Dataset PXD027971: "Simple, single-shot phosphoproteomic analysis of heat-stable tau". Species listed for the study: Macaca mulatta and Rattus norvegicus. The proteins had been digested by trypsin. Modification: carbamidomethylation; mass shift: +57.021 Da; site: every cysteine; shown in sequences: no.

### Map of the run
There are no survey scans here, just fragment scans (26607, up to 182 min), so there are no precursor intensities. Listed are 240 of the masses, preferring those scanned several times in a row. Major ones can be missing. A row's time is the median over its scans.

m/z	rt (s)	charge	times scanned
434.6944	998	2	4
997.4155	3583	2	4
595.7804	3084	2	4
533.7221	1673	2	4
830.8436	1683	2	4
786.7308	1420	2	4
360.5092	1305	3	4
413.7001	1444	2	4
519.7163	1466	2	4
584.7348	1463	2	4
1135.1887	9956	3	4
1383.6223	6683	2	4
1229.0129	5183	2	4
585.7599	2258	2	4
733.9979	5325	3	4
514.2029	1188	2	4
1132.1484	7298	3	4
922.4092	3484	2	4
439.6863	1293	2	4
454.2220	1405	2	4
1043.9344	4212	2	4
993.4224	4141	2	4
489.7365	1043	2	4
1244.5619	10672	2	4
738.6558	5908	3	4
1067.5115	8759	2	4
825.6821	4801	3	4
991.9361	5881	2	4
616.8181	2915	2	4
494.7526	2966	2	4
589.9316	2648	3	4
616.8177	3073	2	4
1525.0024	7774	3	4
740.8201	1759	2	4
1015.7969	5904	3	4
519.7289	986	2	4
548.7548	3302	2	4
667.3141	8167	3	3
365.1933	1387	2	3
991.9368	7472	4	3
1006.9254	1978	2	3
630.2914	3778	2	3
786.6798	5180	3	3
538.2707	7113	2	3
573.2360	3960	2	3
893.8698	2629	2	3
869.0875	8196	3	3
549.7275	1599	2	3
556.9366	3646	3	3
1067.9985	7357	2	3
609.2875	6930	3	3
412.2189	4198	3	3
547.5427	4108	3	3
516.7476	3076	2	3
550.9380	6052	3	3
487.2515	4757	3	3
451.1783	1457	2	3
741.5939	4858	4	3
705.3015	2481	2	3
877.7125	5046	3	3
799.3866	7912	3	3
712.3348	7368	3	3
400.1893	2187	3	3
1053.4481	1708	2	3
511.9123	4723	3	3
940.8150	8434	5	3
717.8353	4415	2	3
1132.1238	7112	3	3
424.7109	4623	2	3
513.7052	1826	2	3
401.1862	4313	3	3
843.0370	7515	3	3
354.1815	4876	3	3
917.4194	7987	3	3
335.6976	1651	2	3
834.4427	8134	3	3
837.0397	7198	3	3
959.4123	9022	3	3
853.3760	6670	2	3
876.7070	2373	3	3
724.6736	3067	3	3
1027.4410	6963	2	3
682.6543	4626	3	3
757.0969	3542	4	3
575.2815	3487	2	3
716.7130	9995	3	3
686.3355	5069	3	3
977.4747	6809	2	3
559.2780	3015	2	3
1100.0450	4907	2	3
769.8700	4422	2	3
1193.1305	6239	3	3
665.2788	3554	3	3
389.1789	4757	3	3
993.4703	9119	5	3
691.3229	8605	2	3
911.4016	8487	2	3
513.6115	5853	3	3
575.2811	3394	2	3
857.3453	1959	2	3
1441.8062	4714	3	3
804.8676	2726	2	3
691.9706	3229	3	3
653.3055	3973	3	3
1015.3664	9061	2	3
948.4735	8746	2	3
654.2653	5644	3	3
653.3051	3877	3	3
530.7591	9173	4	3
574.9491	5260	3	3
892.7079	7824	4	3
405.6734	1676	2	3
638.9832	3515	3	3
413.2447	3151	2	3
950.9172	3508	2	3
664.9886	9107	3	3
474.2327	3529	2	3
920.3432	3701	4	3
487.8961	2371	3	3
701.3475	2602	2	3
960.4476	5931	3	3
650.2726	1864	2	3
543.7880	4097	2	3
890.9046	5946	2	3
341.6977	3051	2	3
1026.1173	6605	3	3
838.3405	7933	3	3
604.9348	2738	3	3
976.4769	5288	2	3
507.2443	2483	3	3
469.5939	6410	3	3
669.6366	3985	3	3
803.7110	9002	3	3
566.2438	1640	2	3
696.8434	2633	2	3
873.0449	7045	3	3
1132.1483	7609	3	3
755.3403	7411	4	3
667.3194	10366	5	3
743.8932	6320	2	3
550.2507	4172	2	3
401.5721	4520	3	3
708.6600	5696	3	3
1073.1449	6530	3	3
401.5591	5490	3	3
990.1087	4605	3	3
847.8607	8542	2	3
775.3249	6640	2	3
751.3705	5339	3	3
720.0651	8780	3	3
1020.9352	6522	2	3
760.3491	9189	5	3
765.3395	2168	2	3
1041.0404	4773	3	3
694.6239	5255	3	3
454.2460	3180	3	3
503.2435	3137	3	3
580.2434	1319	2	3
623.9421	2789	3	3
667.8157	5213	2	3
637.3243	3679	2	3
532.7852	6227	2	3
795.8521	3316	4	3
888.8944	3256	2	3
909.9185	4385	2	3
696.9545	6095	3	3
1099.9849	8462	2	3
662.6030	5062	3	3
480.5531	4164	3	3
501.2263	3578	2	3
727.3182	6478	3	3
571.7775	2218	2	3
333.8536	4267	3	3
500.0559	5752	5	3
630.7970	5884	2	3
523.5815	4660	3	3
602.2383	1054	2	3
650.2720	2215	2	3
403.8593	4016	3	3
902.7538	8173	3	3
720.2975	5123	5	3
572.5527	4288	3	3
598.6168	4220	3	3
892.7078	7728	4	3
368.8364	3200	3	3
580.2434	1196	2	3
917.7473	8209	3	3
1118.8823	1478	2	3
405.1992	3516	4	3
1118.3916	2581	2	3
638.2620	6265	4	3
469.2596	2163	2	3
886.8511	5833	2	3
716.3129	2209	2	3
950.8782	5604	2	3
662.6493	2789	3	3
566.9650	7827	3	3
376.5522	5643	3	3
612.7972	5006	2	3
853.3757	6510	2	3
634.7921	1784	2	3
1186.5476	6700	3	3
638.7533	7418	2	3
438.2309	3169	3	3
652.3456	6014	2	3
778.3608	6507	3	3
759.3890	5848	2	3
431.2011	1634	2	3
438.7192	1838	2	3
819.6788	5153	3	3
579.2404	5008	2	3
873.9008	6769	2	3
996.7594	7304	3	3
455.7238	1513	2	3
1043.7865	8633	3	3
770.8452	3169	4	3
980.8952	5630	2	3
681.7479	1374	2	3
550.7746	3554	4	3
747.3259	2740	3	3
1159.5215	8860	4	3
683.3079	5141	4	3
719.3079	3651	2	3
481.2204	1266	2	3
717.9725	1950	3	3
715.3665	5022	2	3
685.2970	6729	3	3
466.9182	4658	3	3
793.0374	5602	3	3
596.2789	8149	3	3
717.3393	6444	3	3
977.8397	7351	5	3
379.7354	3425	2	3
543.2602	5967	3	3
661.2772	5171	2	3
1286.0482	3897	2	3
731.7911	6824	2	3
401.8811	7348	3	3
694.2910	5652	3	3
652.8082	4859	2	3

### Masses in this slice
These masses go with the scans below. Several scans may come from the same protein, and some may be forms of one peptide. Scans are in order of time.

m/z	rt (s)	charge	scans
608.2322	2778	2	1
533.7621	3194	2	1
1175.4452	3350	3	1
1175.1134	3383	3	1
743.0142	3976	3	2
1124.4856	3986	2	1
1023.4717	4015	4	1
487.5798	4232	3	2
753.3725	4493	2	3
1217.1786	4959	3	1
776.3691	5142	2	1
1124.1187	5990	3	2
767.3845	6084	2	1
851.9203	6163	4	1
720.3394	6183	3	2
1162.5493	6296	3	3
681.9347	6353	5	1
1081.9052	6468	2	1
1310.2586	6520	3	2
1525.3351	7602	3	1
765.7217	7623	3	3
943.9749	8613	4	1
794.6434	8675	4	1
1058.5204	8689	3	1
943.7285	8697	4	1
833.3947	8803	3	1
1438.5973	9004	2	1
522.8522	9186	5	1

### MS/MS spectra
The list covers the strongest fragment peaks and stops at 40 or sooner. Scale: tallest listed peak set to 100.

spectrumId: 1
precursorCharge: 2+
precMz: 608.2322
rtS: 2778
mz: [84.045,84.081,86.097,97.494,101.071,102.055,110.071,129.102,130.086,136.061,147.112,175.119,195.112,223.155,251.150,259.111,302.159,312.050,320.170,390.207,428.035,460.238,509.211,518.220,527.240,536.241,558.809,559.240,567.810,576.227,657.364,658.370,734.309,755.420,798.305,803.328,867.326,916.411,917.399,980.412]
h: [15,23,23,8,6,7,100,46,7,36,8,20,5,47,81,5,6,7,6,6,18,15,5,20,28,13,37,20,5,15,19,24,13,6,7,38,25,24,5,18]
Ranked matches: no reliable match

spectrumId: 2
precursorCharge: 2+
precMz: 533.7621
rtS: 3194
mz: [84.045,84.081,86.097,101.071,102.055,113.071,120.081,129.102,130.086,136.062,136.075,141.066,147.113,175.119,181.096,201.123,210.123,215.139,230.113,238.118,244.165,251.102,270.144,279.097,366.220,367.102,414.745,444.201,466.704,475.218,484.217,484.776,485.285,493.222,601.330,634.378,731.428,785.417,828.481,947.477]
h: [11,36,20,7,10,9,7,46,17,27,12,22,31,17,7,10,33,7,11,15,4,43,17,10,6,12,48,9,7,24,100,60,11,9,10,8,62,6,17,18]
Ranked matches:
- GT(ph)PPSTLSVK, probability 90%
Peak annotations: Imm-K-NH3 (84.081) | Imm-L/I (86.097) | y1-H2O (129.102) | y1-NH3 (130.086) | b2-H3PO4 (141.066) | y1 (147.113) | b3-H3PO4 (238.118) | y7++ (366.220) | y8++ (414.745) | precursor-H3PO4++ (484.776) | y6 (634.378) | y7 (731.428) | y8 (828.481)

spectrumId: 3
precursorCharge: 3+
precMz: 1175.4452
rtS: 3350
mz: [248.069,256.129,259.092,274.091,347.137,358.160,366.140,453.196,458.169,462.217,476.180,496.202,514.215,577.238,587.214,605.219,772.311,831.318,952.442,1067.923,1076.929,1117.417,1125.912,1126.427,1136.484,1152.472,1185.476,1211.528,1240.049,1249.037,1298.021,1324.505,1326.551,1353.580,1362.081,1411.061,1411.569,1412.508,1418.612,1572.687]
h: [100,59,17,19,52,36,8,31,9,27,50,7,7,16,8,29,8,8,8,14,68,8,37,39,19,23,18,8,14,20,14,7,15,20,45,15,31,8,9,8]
Ranked matches:
- SCVEEPEPEPEATEGDGDKKGNAEGS(ph)S(ph)DEEGK with an M+1 precursor, probability 40%
- SCVEEPEPEPEAT(ph)EGDGDKKGNAEGS(ph)SDEEGK with an M+1 precursor, probability 10%
- SCVEEPEPEPEAT(ph)EGDGDKKGNAEGSS(ph)DEEGK with an M+1 precursor, probability 10%
- another sequence or form, probability 40%
Peak annotations, taking the likeliest candidate: b2 (248.069) | b3 (347.137) | int(VEE) (358.160) | int(EPEP) (453.196) | b4-H2O (458.169) | y4 (462.217) | b4 (476.180) | y5 (577.238) | b5-H2O (587.214) | b5 (605.219) | b7 (831.318) | b25-H2O++ (1298.021) | y27-H3PO4++ (1411.061) | y27-H3PO4++ M+1 (1411.569)

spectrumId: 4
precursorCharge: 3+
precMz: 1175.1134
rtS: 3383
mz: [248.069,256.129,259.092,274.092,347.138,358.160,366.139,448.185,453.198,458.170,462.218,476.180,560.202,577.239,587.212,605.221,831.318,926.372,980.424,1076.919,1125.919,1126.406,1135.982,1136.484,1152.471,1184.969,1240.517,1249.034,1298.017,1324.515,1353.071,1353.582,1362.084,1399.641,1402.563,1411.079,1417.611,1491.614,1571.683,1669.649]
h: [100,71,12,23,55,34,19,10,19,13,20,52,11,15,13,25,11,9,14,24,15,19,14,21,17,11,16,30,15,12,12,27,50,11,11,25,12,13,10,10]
Ranked matches:
- SCVEEPEPEPEATEGDGDKKGNAEGS(ph)S(ph)DEEGK, probability 70%
- SCVEEPEPEPEAT(ph)EGDGDKKGNAEGSS(ph)DEEGK, probability 10%
- SCVEEPEPEPEAT(ph)EGDGDKKGNAEGS(ph)SDEEGK, probability 10%
Peak annotations, taking the likeliest candidate: b2 (248.069) | int(EE) (259.092) | b3 (347.138) | int(VEE) (358.160) | a4 (448.185) | int(EPEP) (453.198) | b4-H2O (458.170) | y4 (462.218) | b4 (476.180) | y5 (577.239) | b5-H2O (587.212) | b5 (605.221) | b7 (831.318) | y23-H3PO4++ (1184.969) | y27-H3PO4++ (1411.079)

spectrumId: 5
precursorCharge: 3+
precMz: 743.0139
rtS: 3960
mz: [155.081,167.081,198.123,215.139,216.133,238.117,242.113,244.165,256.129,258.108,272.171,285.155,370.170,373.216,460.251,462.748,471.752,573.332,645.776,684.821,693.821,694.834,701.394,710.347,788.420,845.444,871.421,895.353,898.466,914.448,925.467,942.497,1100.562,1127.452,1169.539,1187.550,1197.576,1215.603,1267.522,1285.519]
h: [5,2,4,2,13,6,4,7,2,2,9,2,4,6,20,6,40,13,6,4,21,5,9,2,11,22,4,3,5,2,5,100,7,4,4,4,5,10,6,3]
Ranked matches: no reliable match

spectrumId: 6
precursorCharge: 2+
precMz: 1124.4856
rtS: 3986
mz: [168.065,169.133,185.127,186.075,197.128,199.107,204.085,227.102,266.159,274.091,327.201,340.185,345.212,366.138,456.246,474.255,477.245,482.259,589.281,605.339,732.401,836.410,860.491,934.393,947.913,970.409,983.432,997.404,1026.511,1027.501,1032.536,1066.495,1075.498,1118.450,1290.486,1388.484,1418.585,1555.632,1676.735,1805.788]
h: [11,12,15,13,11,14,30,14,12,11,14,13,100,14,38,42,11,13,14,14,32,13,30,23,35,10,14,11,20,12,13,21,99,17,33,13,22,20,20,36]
Ranked matches:
- IAAPELHKGDS(ph)DSEEDEPTK, probability 95%
Peak annotations: b2 (185.127) | int(PT) (199.107) | int(PE) (227.102) | int(HK) (266.159) | y3-H2O (327.201) | int(PEL) (340.185) | y3 (345.212) | y4-H2O (456.246) | y4 (474.255) | int(PELH) (477.245) | b5 (482.259) | y5 (589.281) | int(PELHK) (605.339) | b7 (732.401) | b8 (860.491) | y8 (934.393) | y17-H3PO4++ (947.913) | y18-H3PO4++ (983.432) | b10 (1032.536) | precursor-H3PO4++ (1075.498) | y10-H3PO4 (1118.450) | y12-H3PO4 (1290.486) | y13-H3PO4 (1418.585) | y14-H3PO4 (1555.632) | b16-H3PO4 (1676.735) | b17-H3PO4 (1805.788)

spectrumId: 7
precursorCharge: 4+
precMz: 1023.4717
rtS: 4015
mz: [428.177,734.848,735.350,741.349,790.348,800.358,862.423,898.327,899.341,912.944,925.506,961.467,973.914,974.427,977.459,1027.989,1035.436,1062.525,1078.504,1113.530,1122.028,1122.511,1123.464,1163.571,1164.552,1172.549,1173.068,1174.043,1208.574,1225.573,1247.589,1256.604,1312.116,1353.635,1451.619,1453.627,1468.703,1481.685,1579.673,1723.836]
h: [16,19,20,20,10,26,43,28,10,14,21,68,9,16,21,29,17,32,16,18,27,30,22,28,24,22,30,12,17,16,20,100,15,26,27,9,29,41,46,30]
Ranked matches:
- TQS(ph)EESRPQSLQQPATSTTETPASPAHTTPQTQSTSGR, probability 45%
- T(ph)QSEESRPQSLQQPATSTTETPASPAHTTPQTQSTSGR, probability 20%
- TQSEES(ph)RPQSLQQPATSTTETPASPAHTTPQTQSTSGR, probability 20%
- another sequence or form, probability 15%
Peak annotations, taking the likeliest candidate: b4-H3PO4 (428.177) | y14++ (734.848) | y14++ M+1 (735.350) | b13-H3PO4++ (741.349) | b13++ (790.348) | b7-H3PO4 (800.358) | y17++ (862.423) | b7 (898.327) | y18++ (912.944) | y9 (961.467) | y19++ (977.459) | y20++ (1027.989) | y10 (1062.525) | y21++ (1078.504) | y22-NH3++ (1113.530) | y22++ (1122.028) | y11 (1163.571) | y23++ (1172.549) | b11-H3PO4 (1225.573) | y25-H2O++ (1247.589) | y25++ (1256.604) | y26-NH3++ (1312.116) | b12-H3PO4 (1353.635) | b12 (1451.619) | y14 (1468.703) | b13-H3PO4 (1481.685) | b13 (1579.673) | y17 (1723.836)

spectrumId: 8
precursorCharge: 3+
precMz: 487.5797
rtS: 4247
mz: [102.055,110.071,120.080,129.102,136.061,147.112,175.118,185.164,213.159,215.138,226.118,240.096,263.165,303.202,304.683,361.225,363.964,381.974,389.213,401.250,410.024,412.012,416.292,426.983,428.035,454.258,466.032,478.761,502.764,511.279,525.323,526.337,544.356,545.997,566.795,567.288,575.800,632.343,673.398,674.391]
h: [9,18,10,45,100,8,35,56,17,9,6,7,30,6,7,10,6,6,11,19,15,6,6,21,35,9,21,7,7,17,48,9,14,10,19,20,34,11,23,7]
Ranked matches:
- VLENGELT(ph)PPRR, probability 99%
Peak annotations: Imm-E (102.055) | y1 (175.118) | a2 (185.164) | b2 (213.159) | y4++ (263.165) | y5-H3PO4++ (304.683) | y6-H3PO4++ (361.225) | y8-H3PO4++ (454.258) | y9-H3PO4++ (511.279) | y4 (525.323) | y10-H3PO4++ (575.800) | y11-H3PO4++ (632.343)

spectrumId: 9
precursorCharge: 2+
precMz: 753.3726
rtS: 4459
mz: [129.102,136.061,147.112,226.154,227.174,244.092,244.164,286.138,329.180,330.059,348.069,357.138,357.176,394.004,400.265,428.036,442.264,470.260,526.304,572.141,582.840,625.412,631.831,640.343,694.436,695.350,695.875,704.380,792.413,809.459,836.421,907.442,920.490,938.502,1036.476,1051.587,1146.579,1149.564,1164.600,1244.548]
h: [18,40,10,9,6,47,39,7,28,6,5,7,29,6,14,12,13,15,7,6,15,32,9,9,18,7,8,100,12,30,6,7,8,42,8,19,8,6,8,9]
Ranked matches:
- AGDLLEDS(ph)PKRPK, probability 99%
Peak annotations: y1-H2O (129.102) | y1 (147.112) | y2-H2O (226.154) | int(LL) (227.174) | b3 (244.092) | y2 (244.164) | int(GDL) (286.138) | a4 (329.180) | b4 (357.176) | y3 (400.265) | a5 (442.264) | b5 (470.260) | y10-H3PO4++ (582.840) | y5 (625.412) | y10++ (631.831) | y6-H3PO4 (694.436) | precursor-H3PO4++ (704.380) | y6 (792.413) | y7-H3PO4 (809.459) | y7 (907.442) | y8-H3PO4 (938.502) | y8 (1036.476) | y9-H3PO4 (1051.587) | y9 (1149.564) | b11-H3PO4 (1164.600)

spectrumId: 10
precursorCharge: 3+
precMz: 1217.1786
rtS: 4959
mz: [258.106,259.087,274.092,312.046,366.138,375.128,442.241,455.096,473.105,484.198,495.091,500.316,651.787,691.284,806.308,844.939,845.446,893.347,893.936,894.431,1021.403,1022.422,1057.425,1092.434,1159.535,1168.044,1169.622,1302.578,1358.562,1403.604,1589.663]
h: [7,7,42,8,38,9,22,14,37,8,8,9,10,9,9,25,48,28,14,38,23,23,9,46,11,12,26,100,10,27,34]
Ranked matches:
- TSSSSSDSSTNLHSPNPSDDGADTPLAQSDEEEER, probability 60%
- another sequence or form, probability 40%
Peak annotations: b3-H2O (258.106) | y11++ (651.787) | y5 (691.284) | y6 (806.308) | y7 (893.347) | y8 (1021.403) | y19-NH3++ (1022.422) | b22-H2O++ (1057.425) | y9 (1092.434) | y11 (1302.578) | y12 (1403.604) | b16 (1589.663)

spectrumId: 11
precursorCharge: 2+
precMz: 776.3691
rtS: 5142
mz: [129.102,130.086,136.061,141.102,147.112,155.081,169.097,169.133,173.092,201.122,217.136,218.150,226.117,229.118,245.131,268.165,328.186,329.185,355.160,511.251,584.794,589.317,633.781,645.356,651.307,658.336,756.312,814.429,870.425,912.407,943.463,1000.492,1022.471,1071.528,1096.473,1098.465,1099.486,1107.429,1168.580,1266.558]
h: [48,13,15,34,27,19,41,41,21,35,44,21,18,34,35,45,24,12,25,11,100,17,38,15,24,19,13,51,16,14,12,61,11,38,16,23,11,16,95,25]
Ranked matches:
- ATLPAGEGVS(ph)LEEAK, probability 99%
Peak annotations: y1-H2O (129.102) | y1-NH3 (130.086) | int(PA-CO) (141.102) | y1 (147.112) | b2-H2O (155.081) | int(PA) (169.097) | b2 (173.092) | y2-NH3 (201.122) | y2 (218.150) | int(PAG) (226.117) | b3-H2O (268.165) | int(PAGE) (355.160) | int(PAGEGV) (511.251) | y12-H3PO4++ (584.794) | y5 (589.317) | y12++ (633.781) | y6-H3PO4 (658.336) | y6 (756.312) | y8-H3PO4 (814.429) | y8 (912.407) | y9-H3PO4 (943.463) | y10-H3PO4 (1000.492) | y11-H3PO4 (1071.528) | y10 (1098.465) | y12-H3PO4 (1168.580) | y12 (1266.558)

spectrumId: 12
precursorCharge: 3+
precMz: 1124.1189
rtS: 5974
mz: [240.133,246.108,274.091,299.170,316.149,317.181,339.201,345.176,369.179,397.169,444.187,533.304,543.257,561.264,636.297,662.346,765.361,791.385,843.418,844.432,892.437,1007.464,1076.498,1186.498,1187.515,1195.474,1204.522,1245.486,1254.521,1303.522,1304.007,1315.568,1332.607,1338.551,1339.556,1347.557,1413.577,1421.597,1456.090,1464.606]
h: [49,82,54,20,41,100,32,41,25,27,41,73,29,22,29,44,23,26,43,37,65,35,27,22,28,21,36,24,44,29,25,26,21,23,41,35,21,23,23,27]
Ranked matches:
- STGVSFWTQDSDENEQEQQS(ph)DTEEGSNKK, probability 80%
- STGVSFWTQDS(ph)DENEQEQQSDTEEGSNKK, probability 5%
- another sequence or form, probability 15%
Peak annotations, taking the likeliest candidate: b3 (246.108) | a4 (317.181) | b4 (345.176) | y5 (533.304) | b6-H2O (561.264) | y6 (662.346) | b7 (765.361) | y7 (791.385) | y8 (892.437) | y9 (1007.464) | y10-H3PO4 (1076.498) | y22-H3PO4++ (1254.521) | y22++ (1303.522) | y12-H3PO4 (1332.607) | y23-H3PO4++ (1347.557) | y25-H3PO4++ (1464.606)

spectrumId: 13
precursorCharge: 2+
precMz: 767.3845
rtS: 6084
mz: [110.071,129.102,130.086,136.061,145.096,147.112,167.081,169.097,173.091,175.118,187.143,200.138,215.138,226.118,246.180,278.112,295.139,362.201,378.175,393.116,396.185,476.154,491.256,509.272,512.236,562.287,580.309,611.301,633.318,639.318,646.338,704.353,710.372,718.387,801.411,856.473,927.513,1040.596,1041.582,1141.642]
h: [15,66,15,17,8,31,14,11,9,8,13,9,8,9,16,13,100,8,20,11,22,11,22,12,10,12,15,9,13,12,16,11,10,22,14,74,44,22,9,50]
Ranked matches:
- S(ph)PQTLAPIGEDVVK, probability 99%
Peak annotations: y1-H2O (129.102) | y1-NH3 (130.086) | y1 (147.112) | b2-H3PO4 (167.081) | int(AP) (169.097) | int(TL-CO) (187.143) | int(TL) (215.138) | int(PQ) (226.118) | y2 (246.180) | b3-H3PO4 (295.139) | b3 (393.116) | b4-H3PO4 (396.185) | b4-H2O (476.154) | b5-H3PO4 (509.272) | int(PIGED) (512.236) | b6-H3PO4 (580.309) | int(PIGEDV) (611.301) | y6 (646.338) | precursor-H3PO4++ (718.387) | y8 (856.473) | y9 (927.513) | y10 (1040.596) | y11 (1141.642)

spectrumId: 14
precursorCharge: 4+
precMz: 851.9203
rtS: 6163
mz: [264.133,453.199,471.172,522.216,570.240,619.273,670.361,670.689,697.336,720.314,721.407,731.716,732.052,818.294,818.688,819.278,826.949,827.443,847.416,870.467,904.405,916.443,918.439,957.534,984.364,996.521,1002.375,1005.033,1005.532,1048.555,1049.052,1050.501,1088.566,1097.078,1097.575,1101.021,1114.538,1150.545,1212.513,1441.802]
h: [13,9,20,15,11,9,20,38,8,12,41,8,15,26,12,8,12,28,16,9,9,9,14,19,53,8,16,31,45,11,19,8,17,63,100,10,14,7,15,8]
Ranked matches:
- TPS(ph)PPEEPSPLPSPTASPNHTLAPASPAPARPR, probability 45%
- T(ph)PSPPEEPSPLPSPTASPNHTLAPASPAPARPR, probability 40%
Peak annotations, taking the likeliest candidate: int(PPEE) (453.199) | y20+++ (670.361) | b7-H3PO4 (720.314) | y14++ (721.407) | y22+++ (731.716) | y22+++ M+1 (732.052) | b7 (818.294) | y16++ (826.949) | precursor-H2O++++ (847.416) | y17++ (870.467) | b9-H3PO4 (904.405) | b9-H2O (984.364) | y20-NH3++ (996.521) | b9 (1002.375) | y20++ (1005.033) | y20++ M+1 (1005.532) | y21++ (1048.555) | y21++ M+1 (1049.052) | y22-NH3++ (1088.566) | y22++ (1097.078) | y22++ M+1 (1097.575) | b11-H3PO4 (1114.538) | b11 (1212.513) | y14 (1441.802)

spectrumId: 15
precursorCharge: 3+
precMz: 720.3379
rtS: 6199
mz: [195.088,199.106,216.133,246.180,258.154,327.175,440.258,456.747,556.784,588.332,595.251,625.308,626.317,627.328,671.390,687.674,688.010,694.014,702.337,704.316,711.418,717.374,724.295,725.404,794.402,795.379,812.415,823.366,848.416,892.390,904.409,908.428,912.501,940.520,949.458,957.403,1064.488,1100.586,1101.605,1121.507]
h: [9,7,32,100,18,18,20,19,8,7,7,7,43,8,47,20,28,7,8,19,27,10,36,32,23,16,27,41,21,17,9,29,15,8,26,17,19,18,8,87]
Ranked matches:
- RTS(ph)LGEVSKGDTMENLDVK, probability 90%
- RT(ph)SLGEVSKGDTMENLDVK, probability 5%
Peak annotations, taking the likeliest candidate: int(SK) (216.133) | y2 (246.180) | b2 (258.154) | b3-H3PO4 (327.175) | b4-H3PO4 (440.258) | b11-H3PO4++ (556.784) | y5 (588.332) | b5 (595.251) | y11++ (625.308) | b6-H3PO4 (626.317) | precursor-H3PO4+++ (687.674) | precursor-H3PO4+++ M+1 (688.010) | y6 (717.374) | b6 (724.295) | b8-H3PO4 (812.415) | b7 (823.366) | y7 (848.416) | b8-H2O (892.390) | b17-H3PO4++ (908.428) | b9-H3PO4 (940.520) | y8 (949.458) | y9 (1064.488) | y10 (1121.507)

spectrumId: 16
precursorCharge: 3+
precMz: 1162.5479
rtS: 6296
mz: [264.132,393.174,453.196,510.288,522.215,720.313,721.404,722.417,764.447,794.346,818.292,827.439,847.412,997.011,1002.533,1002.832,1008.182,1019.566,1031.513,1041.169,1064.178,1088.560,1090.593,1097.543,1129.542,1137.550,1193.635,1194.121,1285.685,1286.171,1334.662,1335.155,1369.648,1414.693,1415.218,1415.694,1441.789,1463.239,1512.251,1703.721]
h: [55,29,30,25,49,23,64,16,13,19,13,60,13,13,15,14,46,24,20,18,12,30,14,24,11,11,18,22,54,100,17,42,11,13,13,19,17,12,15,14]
Ranked matches:
- T(ph)PSPPEEPSPLPSPT(ph)ASPN(deam)HTLAPASPAPARPR, probability 90%
Peak annotations: int(PPEE) (453.196) | y10++ (510.288) | b7-H3PO4 (720.313) | y14++ (721.404) | y7 (764.447) | b7 (818.292) | y16++ (827.439) | y10-NH3 (1002.533) | y10 (1019.566) | y22-H3PO4++ (1088.560) | y11 (1090.593) | y22++ (1137.550) | y24-H3PO4++ (1193.635) | y26-H3PO4++ (1285.685) | y26++ (1334.662) | y26++ M+1 (1335.155) | y28-H3PO4++ (1414.693) | y14 (1441.789) | y29-H3PO4++ (1463.239)

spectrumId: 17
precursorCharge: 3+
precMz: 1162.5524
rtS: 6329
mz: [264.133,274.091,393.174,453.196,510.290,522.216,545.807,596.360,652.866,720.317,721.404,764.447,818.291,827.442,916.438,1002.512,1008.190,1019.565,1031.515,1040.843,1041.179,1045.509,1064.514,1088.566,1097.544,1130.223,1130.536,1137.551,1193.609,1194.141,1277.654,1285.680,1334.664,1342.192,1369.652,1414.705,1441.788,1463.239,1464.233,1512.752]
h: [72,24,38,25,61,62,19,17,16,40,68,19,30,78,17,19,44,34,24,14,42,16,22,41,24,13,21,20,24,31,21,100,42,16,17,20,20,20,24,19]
Same precursor as scan 16. A modification may sit on another residue here, which would move the fragments between the two sites. Shared peaks include that scan's y7, y10, y10++, y14, y14++, y16++, y22++ and y26++.
Ranked matches:
- T(ph)PSPPEEPSPLPS(ph)PTASPN(deam)HTLAPASPAPARPR, probability 90%
Peak annotations: int(PPEE) (453.196) | y10++ (510.290) | y11++ (545.807) | y5 (596.360) | y13++ (652.866) | b7-H3PO4 (720.317) | y14++ (721.404) | y7 (764.447) | b7 (818.291) | y16++ (827.442) | y10 (1019.565) | y30+++ (1040.843) | y30+++ M+1 (1041.179) | y22-H3PO4++ (1088.566) | y22++ (1137.551) | y26-H3PO4++ (1285.680) | y26++ (1334.664) | y28-H3PO4++ (1414.705) | y14 (1441.788) | y29-H3PO4++ (1463.239)

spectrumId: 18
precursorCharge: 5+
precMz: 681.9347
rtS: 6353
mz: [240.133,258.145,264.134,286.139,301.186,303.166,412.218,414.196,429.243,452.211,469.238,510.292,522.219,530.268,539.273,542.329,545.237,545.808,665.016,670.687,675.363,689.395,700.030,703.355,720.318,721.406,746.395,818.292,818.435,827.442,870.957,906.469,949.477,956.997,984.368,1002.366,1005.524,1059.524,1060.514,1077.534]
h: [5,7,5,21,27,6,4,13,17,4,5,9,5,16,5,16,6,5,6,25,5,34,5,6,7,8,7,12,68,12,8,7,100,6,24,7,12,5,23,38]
Compared with scan 16, the neutral mass is about 79.98 Da lighter. The peaks in common include that scan's y10++, y14++ and y16++.
Ranked matches:
- TPSPPEEPS(ph)PLPSPTASPN(deam)HTLAPASPAPARPR, probability 80%
- another sequence or form, probability 20%
Peak annotations: int(APA) (240.133) | a3 (258.145) | b3 (286.139) | y10++ (510.292) | y11++ (545.808) | y20+++ (670.687) | b7-H2O (720.318) | y14++ (721.406) | y16-H2O++ (818.435) | y16++ (827.442) | y17++ (870.957) | y18++ (906.469) | y19++ (956.997) | b9-H2O (984.368) | b9 (1002.366) | y20++ (1005.524)

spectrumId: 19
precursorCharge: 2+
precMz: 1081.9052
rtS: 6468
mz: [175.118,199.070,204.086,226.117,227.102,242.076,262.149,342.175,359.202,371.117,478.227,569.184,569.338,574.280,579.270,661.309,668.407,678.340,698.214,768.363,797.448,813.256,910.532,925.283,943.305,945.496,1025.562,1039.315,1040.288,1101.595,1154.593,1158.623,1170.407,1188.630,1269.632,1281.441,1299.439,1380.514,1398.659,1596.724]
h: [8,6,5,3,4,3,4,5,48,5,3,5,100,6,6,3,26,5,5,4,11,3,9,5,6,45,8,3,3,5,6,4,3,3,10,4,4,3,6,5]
Ranked matches:
- GDS(ph)ES(ph)EEDEDLEVPIPSR, probability 99%
Peak annotations: y1 (175.118) | b3-H3PO4 (242.076) | y2 (262.149) | y3-NH3 (342.175) | y3 (359.202) | b4-H3PO4 (371.117) | y5 (569.338) | y6 (668.407) | y7 (797.448) | y8 (910.532) | y9 (1025.562) | y10 (1154.593) | y11 (1269.632) | y12 (1398.659) | y14-H3PO4 (1596.724)

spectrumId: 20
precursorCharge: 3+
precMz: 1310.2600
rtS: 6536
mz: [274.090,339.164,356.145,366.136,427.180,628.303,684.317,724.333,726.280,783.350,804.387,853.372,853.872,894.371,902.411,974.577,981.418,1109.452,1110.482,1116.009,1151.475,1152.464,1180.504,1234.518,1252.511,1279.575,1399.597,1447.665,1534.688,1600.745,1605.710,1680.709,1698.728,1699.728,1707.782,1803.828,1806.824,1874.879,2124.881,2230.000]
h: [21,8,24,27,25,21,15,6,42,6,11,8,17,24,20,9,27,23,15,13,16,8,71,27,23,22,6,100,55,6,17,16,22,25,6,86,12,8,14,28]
Ranked matches:
- KGS(ph)PEFPAQETPTTFPEEAPTASPAVAQSSSSEEEAR with an M+1 precursor, probability 90%
Peak annotations: int(PEE) (356.145) | int(PEEA) (427.180) | b6-H3PO4 (628.303) | y14++ (724.333) | b6 (726.280) | b8 (894.371) | y18++ (902.411) | y9 (981.418) | y10 (1109.452) | b10 (1151.475) | y11 (1180.504) | b11-H2O (1234.518) | b11 (1252.511) | y12 (1279.575) | y14 (1447.665) | y15 (1534.688) | b15-H3PO4 (1600.745) | y16 (1605.710) | b15-H2O (1680.709) | b15 (1698.728) | b15 M+1 (1699.728) | y18 (1803.828) | y19 (1874.879) | b19 (2124.881) | y22 (2230.000)

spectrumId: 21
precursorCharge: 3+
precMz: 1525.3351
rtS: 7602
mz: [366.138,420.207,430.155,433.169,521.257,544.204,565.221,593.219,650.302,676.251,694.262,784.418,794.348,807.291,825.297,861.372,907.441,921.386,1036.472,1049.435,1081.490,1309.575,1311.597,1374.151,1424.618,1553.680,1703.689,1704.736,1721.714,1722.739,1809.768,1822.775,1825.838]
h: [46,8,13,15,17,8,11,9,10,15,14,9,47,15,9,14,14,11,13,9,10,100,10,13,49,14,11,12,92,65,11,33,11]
Ranked matches: no reliable match

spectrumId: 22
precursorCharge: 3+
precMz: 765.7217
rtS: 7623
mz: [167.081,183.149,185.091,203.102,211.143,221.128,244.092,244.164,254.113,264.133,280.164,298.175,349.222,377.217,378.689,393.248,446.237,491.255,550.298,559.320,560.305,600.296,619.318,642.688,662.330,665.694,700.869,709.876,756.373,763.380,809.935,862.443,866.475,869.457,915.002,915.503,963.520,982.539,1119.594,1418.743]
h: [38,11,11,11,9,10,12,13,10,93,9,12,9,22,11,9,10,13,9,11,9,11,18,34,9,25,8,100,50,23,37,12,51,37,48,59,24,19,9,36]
Ranked matches:
- TTS(ph)PPLSIPTTHLIHQTAGSR, probability 75%
- TT(ph)SPPLSIPTTHLIHQTAGSR, probability 15%
- T(ph)TSPPLSIPTTHLIHQTAGSR, probability 10%
Peak annotations, taking the likeliest candidate: int(PL-CO) (183.149) | b2-H2O (185.091) | b2 (203.102) | int(PL) (211.143) | int(PLS-H2O) (280.164) | int(PLS) (298.175) | y7++ (378.689) | y5 (491.255) | int(PTTHL) (550.298) | y10++ (560.305) | y6 (619.318) | y18+++ (642.688) | y13-H2O++ (700.869) | y13++ (709.876) | y7 (756.373) | y15++ (809.935) | y16++ (866.475) | y8 (869.457) | y17++ (915.002) | y17++ M+1 (915.503) | y18++ (963.520) | y9 (982.539) | y10 (1119.594) | y13 (1418.743)

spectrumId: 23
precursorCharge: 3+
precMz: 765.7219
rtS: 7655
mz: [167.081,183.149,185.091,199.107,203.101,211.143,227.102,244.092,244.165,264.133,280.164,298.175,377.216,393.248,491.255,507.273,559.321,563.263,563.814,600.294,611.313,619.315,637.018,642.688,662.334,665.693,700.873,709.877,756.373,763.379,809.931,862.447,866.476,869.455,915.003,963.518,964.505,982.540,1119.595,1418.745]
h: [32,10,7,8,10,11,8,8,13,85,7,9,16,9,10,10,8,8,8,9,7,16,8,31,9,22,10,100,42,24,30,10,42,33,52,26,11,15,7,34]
Ranked matches:
- TTS(ph)PPLSIPTTHLIHQTAGSR, probability 75%
- TT(ph)SPPLSIPTTHLIHQTAGSR, probability 15%
- T(ph)TSPPLSIPTTHLIHQTAGSR, probability 10%
Peak annotations, taking the likeliest candidate: int(PL-CO) (183.149) | b2-H2O (185.091) | int(PT) (199.107) | b2 (203.101) | int(PL) (211.143) | int(PLS-H2O) (280.164) | int(PLS) (298.175) | y5 (491.255) | y6 (619.315) | y18+++ (642.688) | y13-H2O++ (700.873) | y13++ (709.877) | y7 (756.373) | y15++ (809.931) | y16++ (866.476) | y8 (869.455) | y17++ (915.003) | y18++ (963.518) | y9 (982.540) | y10 (1119.595) | y13 (1418.745)

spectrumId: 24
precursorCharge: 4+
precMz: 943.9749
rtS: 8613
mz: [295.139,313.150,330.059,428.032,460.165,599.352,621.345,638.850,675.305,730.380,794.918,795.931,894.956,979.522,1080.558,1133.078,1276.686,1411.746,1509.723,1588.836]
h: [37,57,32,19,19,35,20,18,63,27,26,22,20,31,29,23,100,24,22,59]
Ranked matches:
- YEPLQVT(ph)PPPPPLPSQYAQPSQPVTSASLHIHSK with an M+1 precursor, probability 30%
- YEPLQVT(ph)PPPPPLPSQYAQ(deam)PSQPVTSASLHIHSK, probability 15%
- YEPLQVTPPPPPLPS(ph)QYAQPSQPVTSASLHIHSK with an M+1 precursor, probability 10%
- another sequence or form, probability 45%
Peak annotations, taking the likeliest candidate: int(PSQ-H2O) (295.139) | int(PSQ) (313.150) | int(PPPPPL) (599.352) | y5 (621.345) | y12++ (638.850) | int(PSQYAQ) (675.305) | b6 (730.380) | y15++ (794.918) | y9 (979.522) | y10 (1080.558) | y12 (1276.686) | b13-H3PO4 (1411.746) | b13 (1509.723) | y15 (1588.836)

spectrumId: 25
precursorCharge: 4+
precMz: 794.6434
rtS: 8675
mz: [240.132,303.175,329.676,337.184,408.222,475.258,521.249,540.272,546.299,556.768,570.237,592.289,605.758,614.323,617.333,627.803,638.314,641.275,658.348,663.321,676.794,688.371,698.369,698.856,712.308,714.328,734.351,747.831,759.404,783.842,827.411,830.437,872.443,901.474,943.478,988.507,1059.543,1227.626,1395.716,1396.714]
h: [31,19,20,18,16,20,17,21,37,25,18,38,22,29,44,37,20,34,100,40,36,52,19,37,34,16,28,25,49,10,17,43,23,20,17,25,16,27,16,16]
Ranked matches:
- S(ph)PPGPPEPSAAAAAAAAAAAAPAPAASAAAAAATAGAR with an M+2 precursor, probability 60%
- SPPGPPEPS(ph)AAAAAAAAAAAAPAPAASAAAAAATAGAR with an M+2 precursor, probability 30%
Peak annotations, taking the likeliest candidate: int(AAP) (240.132) | y3 (303.175) | int(APAP) (337.184) | int(PAPAA) (408.222) | y5 (475.258) | y6 (546.299) | y15++ (614.323) | y7 (617.333) | y8 (688.371) | y17++ (698.369) | y9 (759.404) | y10 (830.437) | y11 (901.474) | y12 (988.507) | y13 (1059.543) | y15 (1227.626) | y17 (1395.716) | y17 M+1 (1396.714)

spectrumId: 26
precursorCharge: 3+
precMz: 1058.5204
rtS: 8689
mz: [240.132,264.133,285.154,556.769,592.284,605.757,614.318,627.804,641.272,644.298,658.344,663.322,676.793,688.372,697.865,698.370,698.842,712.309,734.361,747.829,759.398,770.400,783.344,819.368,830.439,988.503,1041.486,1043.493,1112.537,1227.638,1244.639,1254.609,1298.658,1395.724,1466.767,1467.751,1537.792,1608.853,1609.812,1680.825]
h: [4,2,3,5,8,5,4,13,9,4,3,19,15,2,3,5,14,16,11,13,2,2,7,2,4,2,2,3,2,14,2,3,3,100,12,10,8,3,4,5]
Ranked matches:
- S(ph)PPGPPEPSAAAAAAAAAAAAPAPAASAAAAAATAGAR, probability 90%
Peak annotations: int(AAP) (240.132) | b3-H3PO4 (264.133) | int(AAAA) (285.154) | y15++ (614.318) | b7-H3PO4 (644.298) | y8 (688.372) | y17++ (698.370) | y9 (759.398) | y10 (830.439) | y12 (988.503) | b12-H3PO4 (1041.486) | b13-H3PO4 (1112.537) | y15 (1227.638) | b15-H3PO4 (1254.609) | y16 (1298.658) | y17 (1395.724) | y18 (1466.767) | b18-H3PO4 (1467.751) | y19 (1537.792) | y20 (1608.853) | b20-H3PO4 (1609.812) | b21-H3PO4 (1680.825)

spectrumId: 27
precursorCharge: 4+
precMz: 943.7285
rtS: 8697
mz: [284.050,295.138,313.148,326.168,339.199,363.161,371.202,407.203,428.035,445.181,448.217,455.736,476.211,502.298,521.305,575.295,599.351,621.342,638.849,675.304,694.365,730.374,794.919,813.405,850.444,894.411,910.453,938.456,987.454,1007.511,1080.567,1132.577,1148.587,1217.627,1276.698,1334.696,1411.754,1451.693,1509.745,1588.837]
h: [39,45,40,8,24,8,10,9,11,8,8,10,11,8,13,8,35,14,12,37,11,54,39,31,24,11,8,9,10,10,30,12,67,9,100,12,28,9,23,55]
Ranked matches:
- YEPLQVT(ph)PPPPPLPSQYAQPSQPVTSASLHIHSK, probability 65%
- YEPLQVTPPPPPLPSQY(ph)AQPSQPVTSASLHIHSK, probability 10%
- YEPLQVTPPPPPLPS(ph)QYAQPSQPVTSASLHIHSK, probability 10%
Peak annotations, taking the likeliest candidate: int(PSQ-H2O) (295.138) | int(PSQ) (313.148) | int(PLQ) (339.199) | int(QYA) (363.161) | y3 (371.202) | int(PSQY) (476.211) | int(PPPPL) (502.298) | int(PPPPPL) (599.351) | y5 (621.342) | y12++ (638.849) | int(PSQYAQ) (675.304) | y13-NH3++ (694.365) | b6 (730.374) | y15++ (794.919) | b7-H3PO4 (813.405) | y16-NH3++ (850.444) | b8-H3PO4 (910.453) | b9-H3PO4 (1007.511) | y10 (1080.567) | y12 (1276.698) | b13-H3PO4 (1411.754) | b13 (1509.745) | y15 (1588.837)

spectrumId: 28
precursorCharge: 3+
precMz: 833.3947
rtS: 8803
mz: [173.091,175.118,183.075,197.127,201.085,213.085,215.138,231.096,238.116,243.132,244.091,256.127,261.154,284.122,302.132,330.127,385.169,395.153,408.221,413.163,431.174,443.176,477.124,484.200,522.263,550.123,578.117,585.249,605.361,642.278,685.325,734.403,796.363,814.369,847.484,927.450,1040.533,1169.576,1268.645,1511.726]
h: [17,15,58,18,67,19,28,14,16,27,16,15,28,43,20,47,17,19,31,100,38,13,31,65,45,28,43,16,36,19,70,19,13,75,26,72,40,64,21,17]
Ranked matches:
- (ac)-SAETATGPTEDQVEILEYNFNK, probability 99%
Peak annotations: a2 (173.091) | b2-H2O (183.075) | b2 (201.085) | int(ET-H2O) (213.085) | int(EI-CO) (215.138) | int(ET) (231.096) | int(TGP-H2O) (238.116) | int(EI) (243.132) | int(DQ) (244.091) | int(TGP) (256.127) | y2 (261.154) | a3 (302.132) | b3 (330.127) | int(GPTE) (385.169) | y3 (408.221) | b4-H2O (413.163) | b4 (431.174) | int(PTED) (443.176) | b5-H2O (484.200) | y4 (522.263) | b6-H2O (585.249) | y5 (685.325) | y6-H2O (796.363) | y6 (814.369) | y7 (927.450) | y8 (1040.533) | y9 (1169.576) | y10 (1268.645) | y12 (1511.726)

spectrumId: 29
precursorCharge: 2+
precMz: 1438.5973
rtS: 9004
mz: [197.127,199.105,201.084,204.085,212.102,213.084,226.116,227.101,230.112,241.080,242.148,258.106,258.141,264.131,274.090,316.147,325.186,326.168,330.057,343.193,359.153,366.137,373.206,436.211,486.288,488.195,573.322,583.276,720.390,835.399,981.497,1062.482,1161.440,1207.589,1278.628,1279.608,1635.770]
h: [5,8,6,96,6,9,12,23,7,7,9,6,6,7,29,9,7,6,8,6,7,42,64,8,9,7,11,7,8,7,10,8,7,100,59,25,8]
Ranked matches:
- QITQEEDDS(ph)DEEVAPENFFSLPEK, probability 85%
- another sequence or form, probability 15%
Peak annotations: int(PE-CO) (199.105) | int(TQ-H2O) (212.102) | int(PE) (227.101) | int(TQ) (230.112) | b2 (242.148) | int(QE) (258.106) | y2-H2O (258.141) | b3-H2O (325.186) | b3-NH3 (326.168) | b3 (343.193) | int(TQE) (359.153) | y3 (373.206) | y4 (486.288) | int(TQEE) (488.195) | y5 (573.322) | b5-NH3 (583.276) | y6 (720.390) | y8 (981.497) | y10 (1207.589) | y11 (1278.628) | y14 (1635.770)

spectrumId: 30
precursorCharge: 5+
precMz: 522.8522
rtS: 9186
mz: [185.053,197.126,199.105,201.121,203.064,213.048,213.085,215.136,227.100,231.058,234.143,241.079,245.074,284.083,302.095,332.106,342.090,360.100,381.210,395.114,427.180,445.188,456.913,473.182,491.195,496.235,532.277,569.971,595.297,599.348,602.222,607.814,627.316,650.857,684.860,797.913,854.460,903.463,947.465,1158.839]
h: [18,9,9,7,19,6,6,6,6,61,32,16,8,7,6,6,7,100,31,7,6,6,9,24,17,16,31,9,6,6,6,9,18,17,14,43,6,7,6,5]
Ranked matches:
- DDEIEEGDLPEHKRPSAPVDFSK, probability 99%
Peak annotations: int(PV) (197.126) | int(PE-CO) (199.105) | a2 (203.064) | b2-H2O (213.048) | int(PE) (227.100) | b2 (231.058) | y2 (234.143) | int(DE) (245.074) | int(EGD-H2O) (284.083) | int(EGD) (302.095) | a3 (332.106) | b3-H2O (342.090) | b3 (360.100) | y3 (381.210) | a4 (445.188) | y12+++ (456.913) | b4 (473.182) | y4 (496.235) | y14+++ (532.277) | y15+++ (569.971) | y5 (595.297) | b5 (602.222) | y17+++ (627.316) | y12++ (684.860) | y14++ (797.913) | y15++ (854.460) | y9 (947.465)

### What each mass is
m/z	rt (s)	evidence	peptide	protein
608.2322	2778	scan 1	no label	-
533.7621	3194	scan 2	GT(ph)PPSTLSVK	HMGN3
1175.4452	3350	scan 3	SCVEEPEPEPEATEGDGDKKGNAEGS(ph)S(ph)DEEGK with an M+1 precursor (only a guess)	HDGF, if the peptide is right
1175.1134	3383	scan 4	SCVEEPEPEPEATEGDGDKKGNAEGS(ph)S(ph)DEEGK (site uncertain)	HDGF
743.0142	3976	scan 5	no label	-
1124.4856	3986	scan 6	IAAPELHKGDS(ph)DSEEDEPTK	PRCC
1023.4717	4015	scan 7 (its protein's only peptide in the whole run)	TQS(ph)EESRPQSLQQPATSTTETPASPAHTTPQTQSTSGR (site uncertain)	ATF2 (rests on one peptide)
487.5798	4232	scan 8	VLENGELT(ph)PPRR	LMTK3
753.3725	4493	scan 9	AGDLLEDS(ph)PKRPK	HDGF
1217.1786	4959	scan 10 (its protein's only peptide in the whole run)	TSSSSSDSSTNLHSPNPSDDGADTPLAQSDEEEER (uncertain)	DBNDD2, if the peptide is right (rests on one peptide)
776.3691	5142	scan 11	ATLPAGEGVS(ph)LEEAK	AMPH
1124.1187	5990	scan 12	STGVSFWTQDSDENEQEQQS(ph)DTEEGSNKK (site uncertain)	PPP1R12A
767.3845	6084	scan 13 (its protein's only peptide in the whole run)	S(ph)PQTLAPIGEDVVK	SYMPK (rests on one peptide)
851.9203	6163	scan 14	TPS(ph)PPEEPSPLPSPTASPNHTLAPASPAPARPR (site uncertain)	AMPH
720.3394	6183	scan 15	RTS(ph)LGEVSKGDTMENLDVK (site uncertain)	PPP1R9A
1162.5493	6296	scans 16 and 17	T(ph)PSPPEEPSPLPS(ph)PTASPN(deam)HTLAPASPAPARPR	AMPH
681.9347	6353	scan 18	TPSPPEEPS(ph)PLPSPTASPN(deam)HTLAPASPAPARPR (uncertain)	AMPH, if the peptide is right
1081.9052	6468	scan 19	GDS(ph)ES(ph)EEDEDLEVPIPSR	PRKAR2A
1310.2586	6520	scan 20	KGS(ph)PEFPAQETPTTFPEEAPTASPAVAQSSSSEEEAR with an M+1 precursor	BAT2 N-terminal domain-containing protein (A0A8J8XXK6)
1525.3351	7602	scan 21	no label	-
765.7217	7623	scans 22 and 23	TTS(ph)PPLSIPTTHLIHQTAGSR (site uncertain)	ARHGAP21
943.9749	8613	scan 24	YEPLQVT(ph)PPPPPLPSQYAQPSQPVTSASLHIHSK with an M+1 precursor (only a guess)	TJP1, if the peptide is right
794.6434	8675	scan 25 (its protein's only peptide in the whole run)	S(ph)PPGPPEPSAAAAAAAAAAAAPAPAASAAAAAATAGAR with an M+2 precursor (site uncertain)	GUCY1A2 (rests on one peptide)
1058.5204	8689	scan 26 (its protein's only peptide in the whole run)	S(ph)PPGPPEPSAAAAAAAAAAAAPAPAASAAAAAATAGAR	GUCY1A2 (rests on one peptide)
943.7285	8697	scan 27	YEPLQVT(ph)PPPPPLPSQYAQPSQPVTSASLHIHSK (site uncertain)	TJP1
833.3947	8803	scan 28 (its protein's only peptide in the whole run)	(ac)-SAETATGPTEDQVEILEYNFNK	HOPX (rests on one peptide)
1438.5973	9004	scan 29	QITQEEDDS(ph)DEEVAPENFFSLPEK	PRCC
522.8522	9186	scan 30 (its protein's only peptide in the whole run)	DDEIEEGDLPEHKRPSAPVDFSK	MESD (rests on one peptide)

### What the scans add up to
- Scans 4 and 9: 2 peptides of Heparin binding growth factor (HDGF, H9EWD6). These scans cover residues 107-138 and 158-170 of its 240 residues. Scan 3 may belong here too.
- Scans 6 and 29: 2 peptides of Proline rich mitotic checkpoint control factor (PRCC, A0A5F7ZA46). These scans cover residues 147-166 and 259-282 of its 511 residues.
- Scans 11, 14, 16 and 17: 2 peptides of Amphiphysin (AMPH, F7GZS4). These scans cover residues 260-292 and 497-511 of its 694 residues. Scan 18 may belong here too.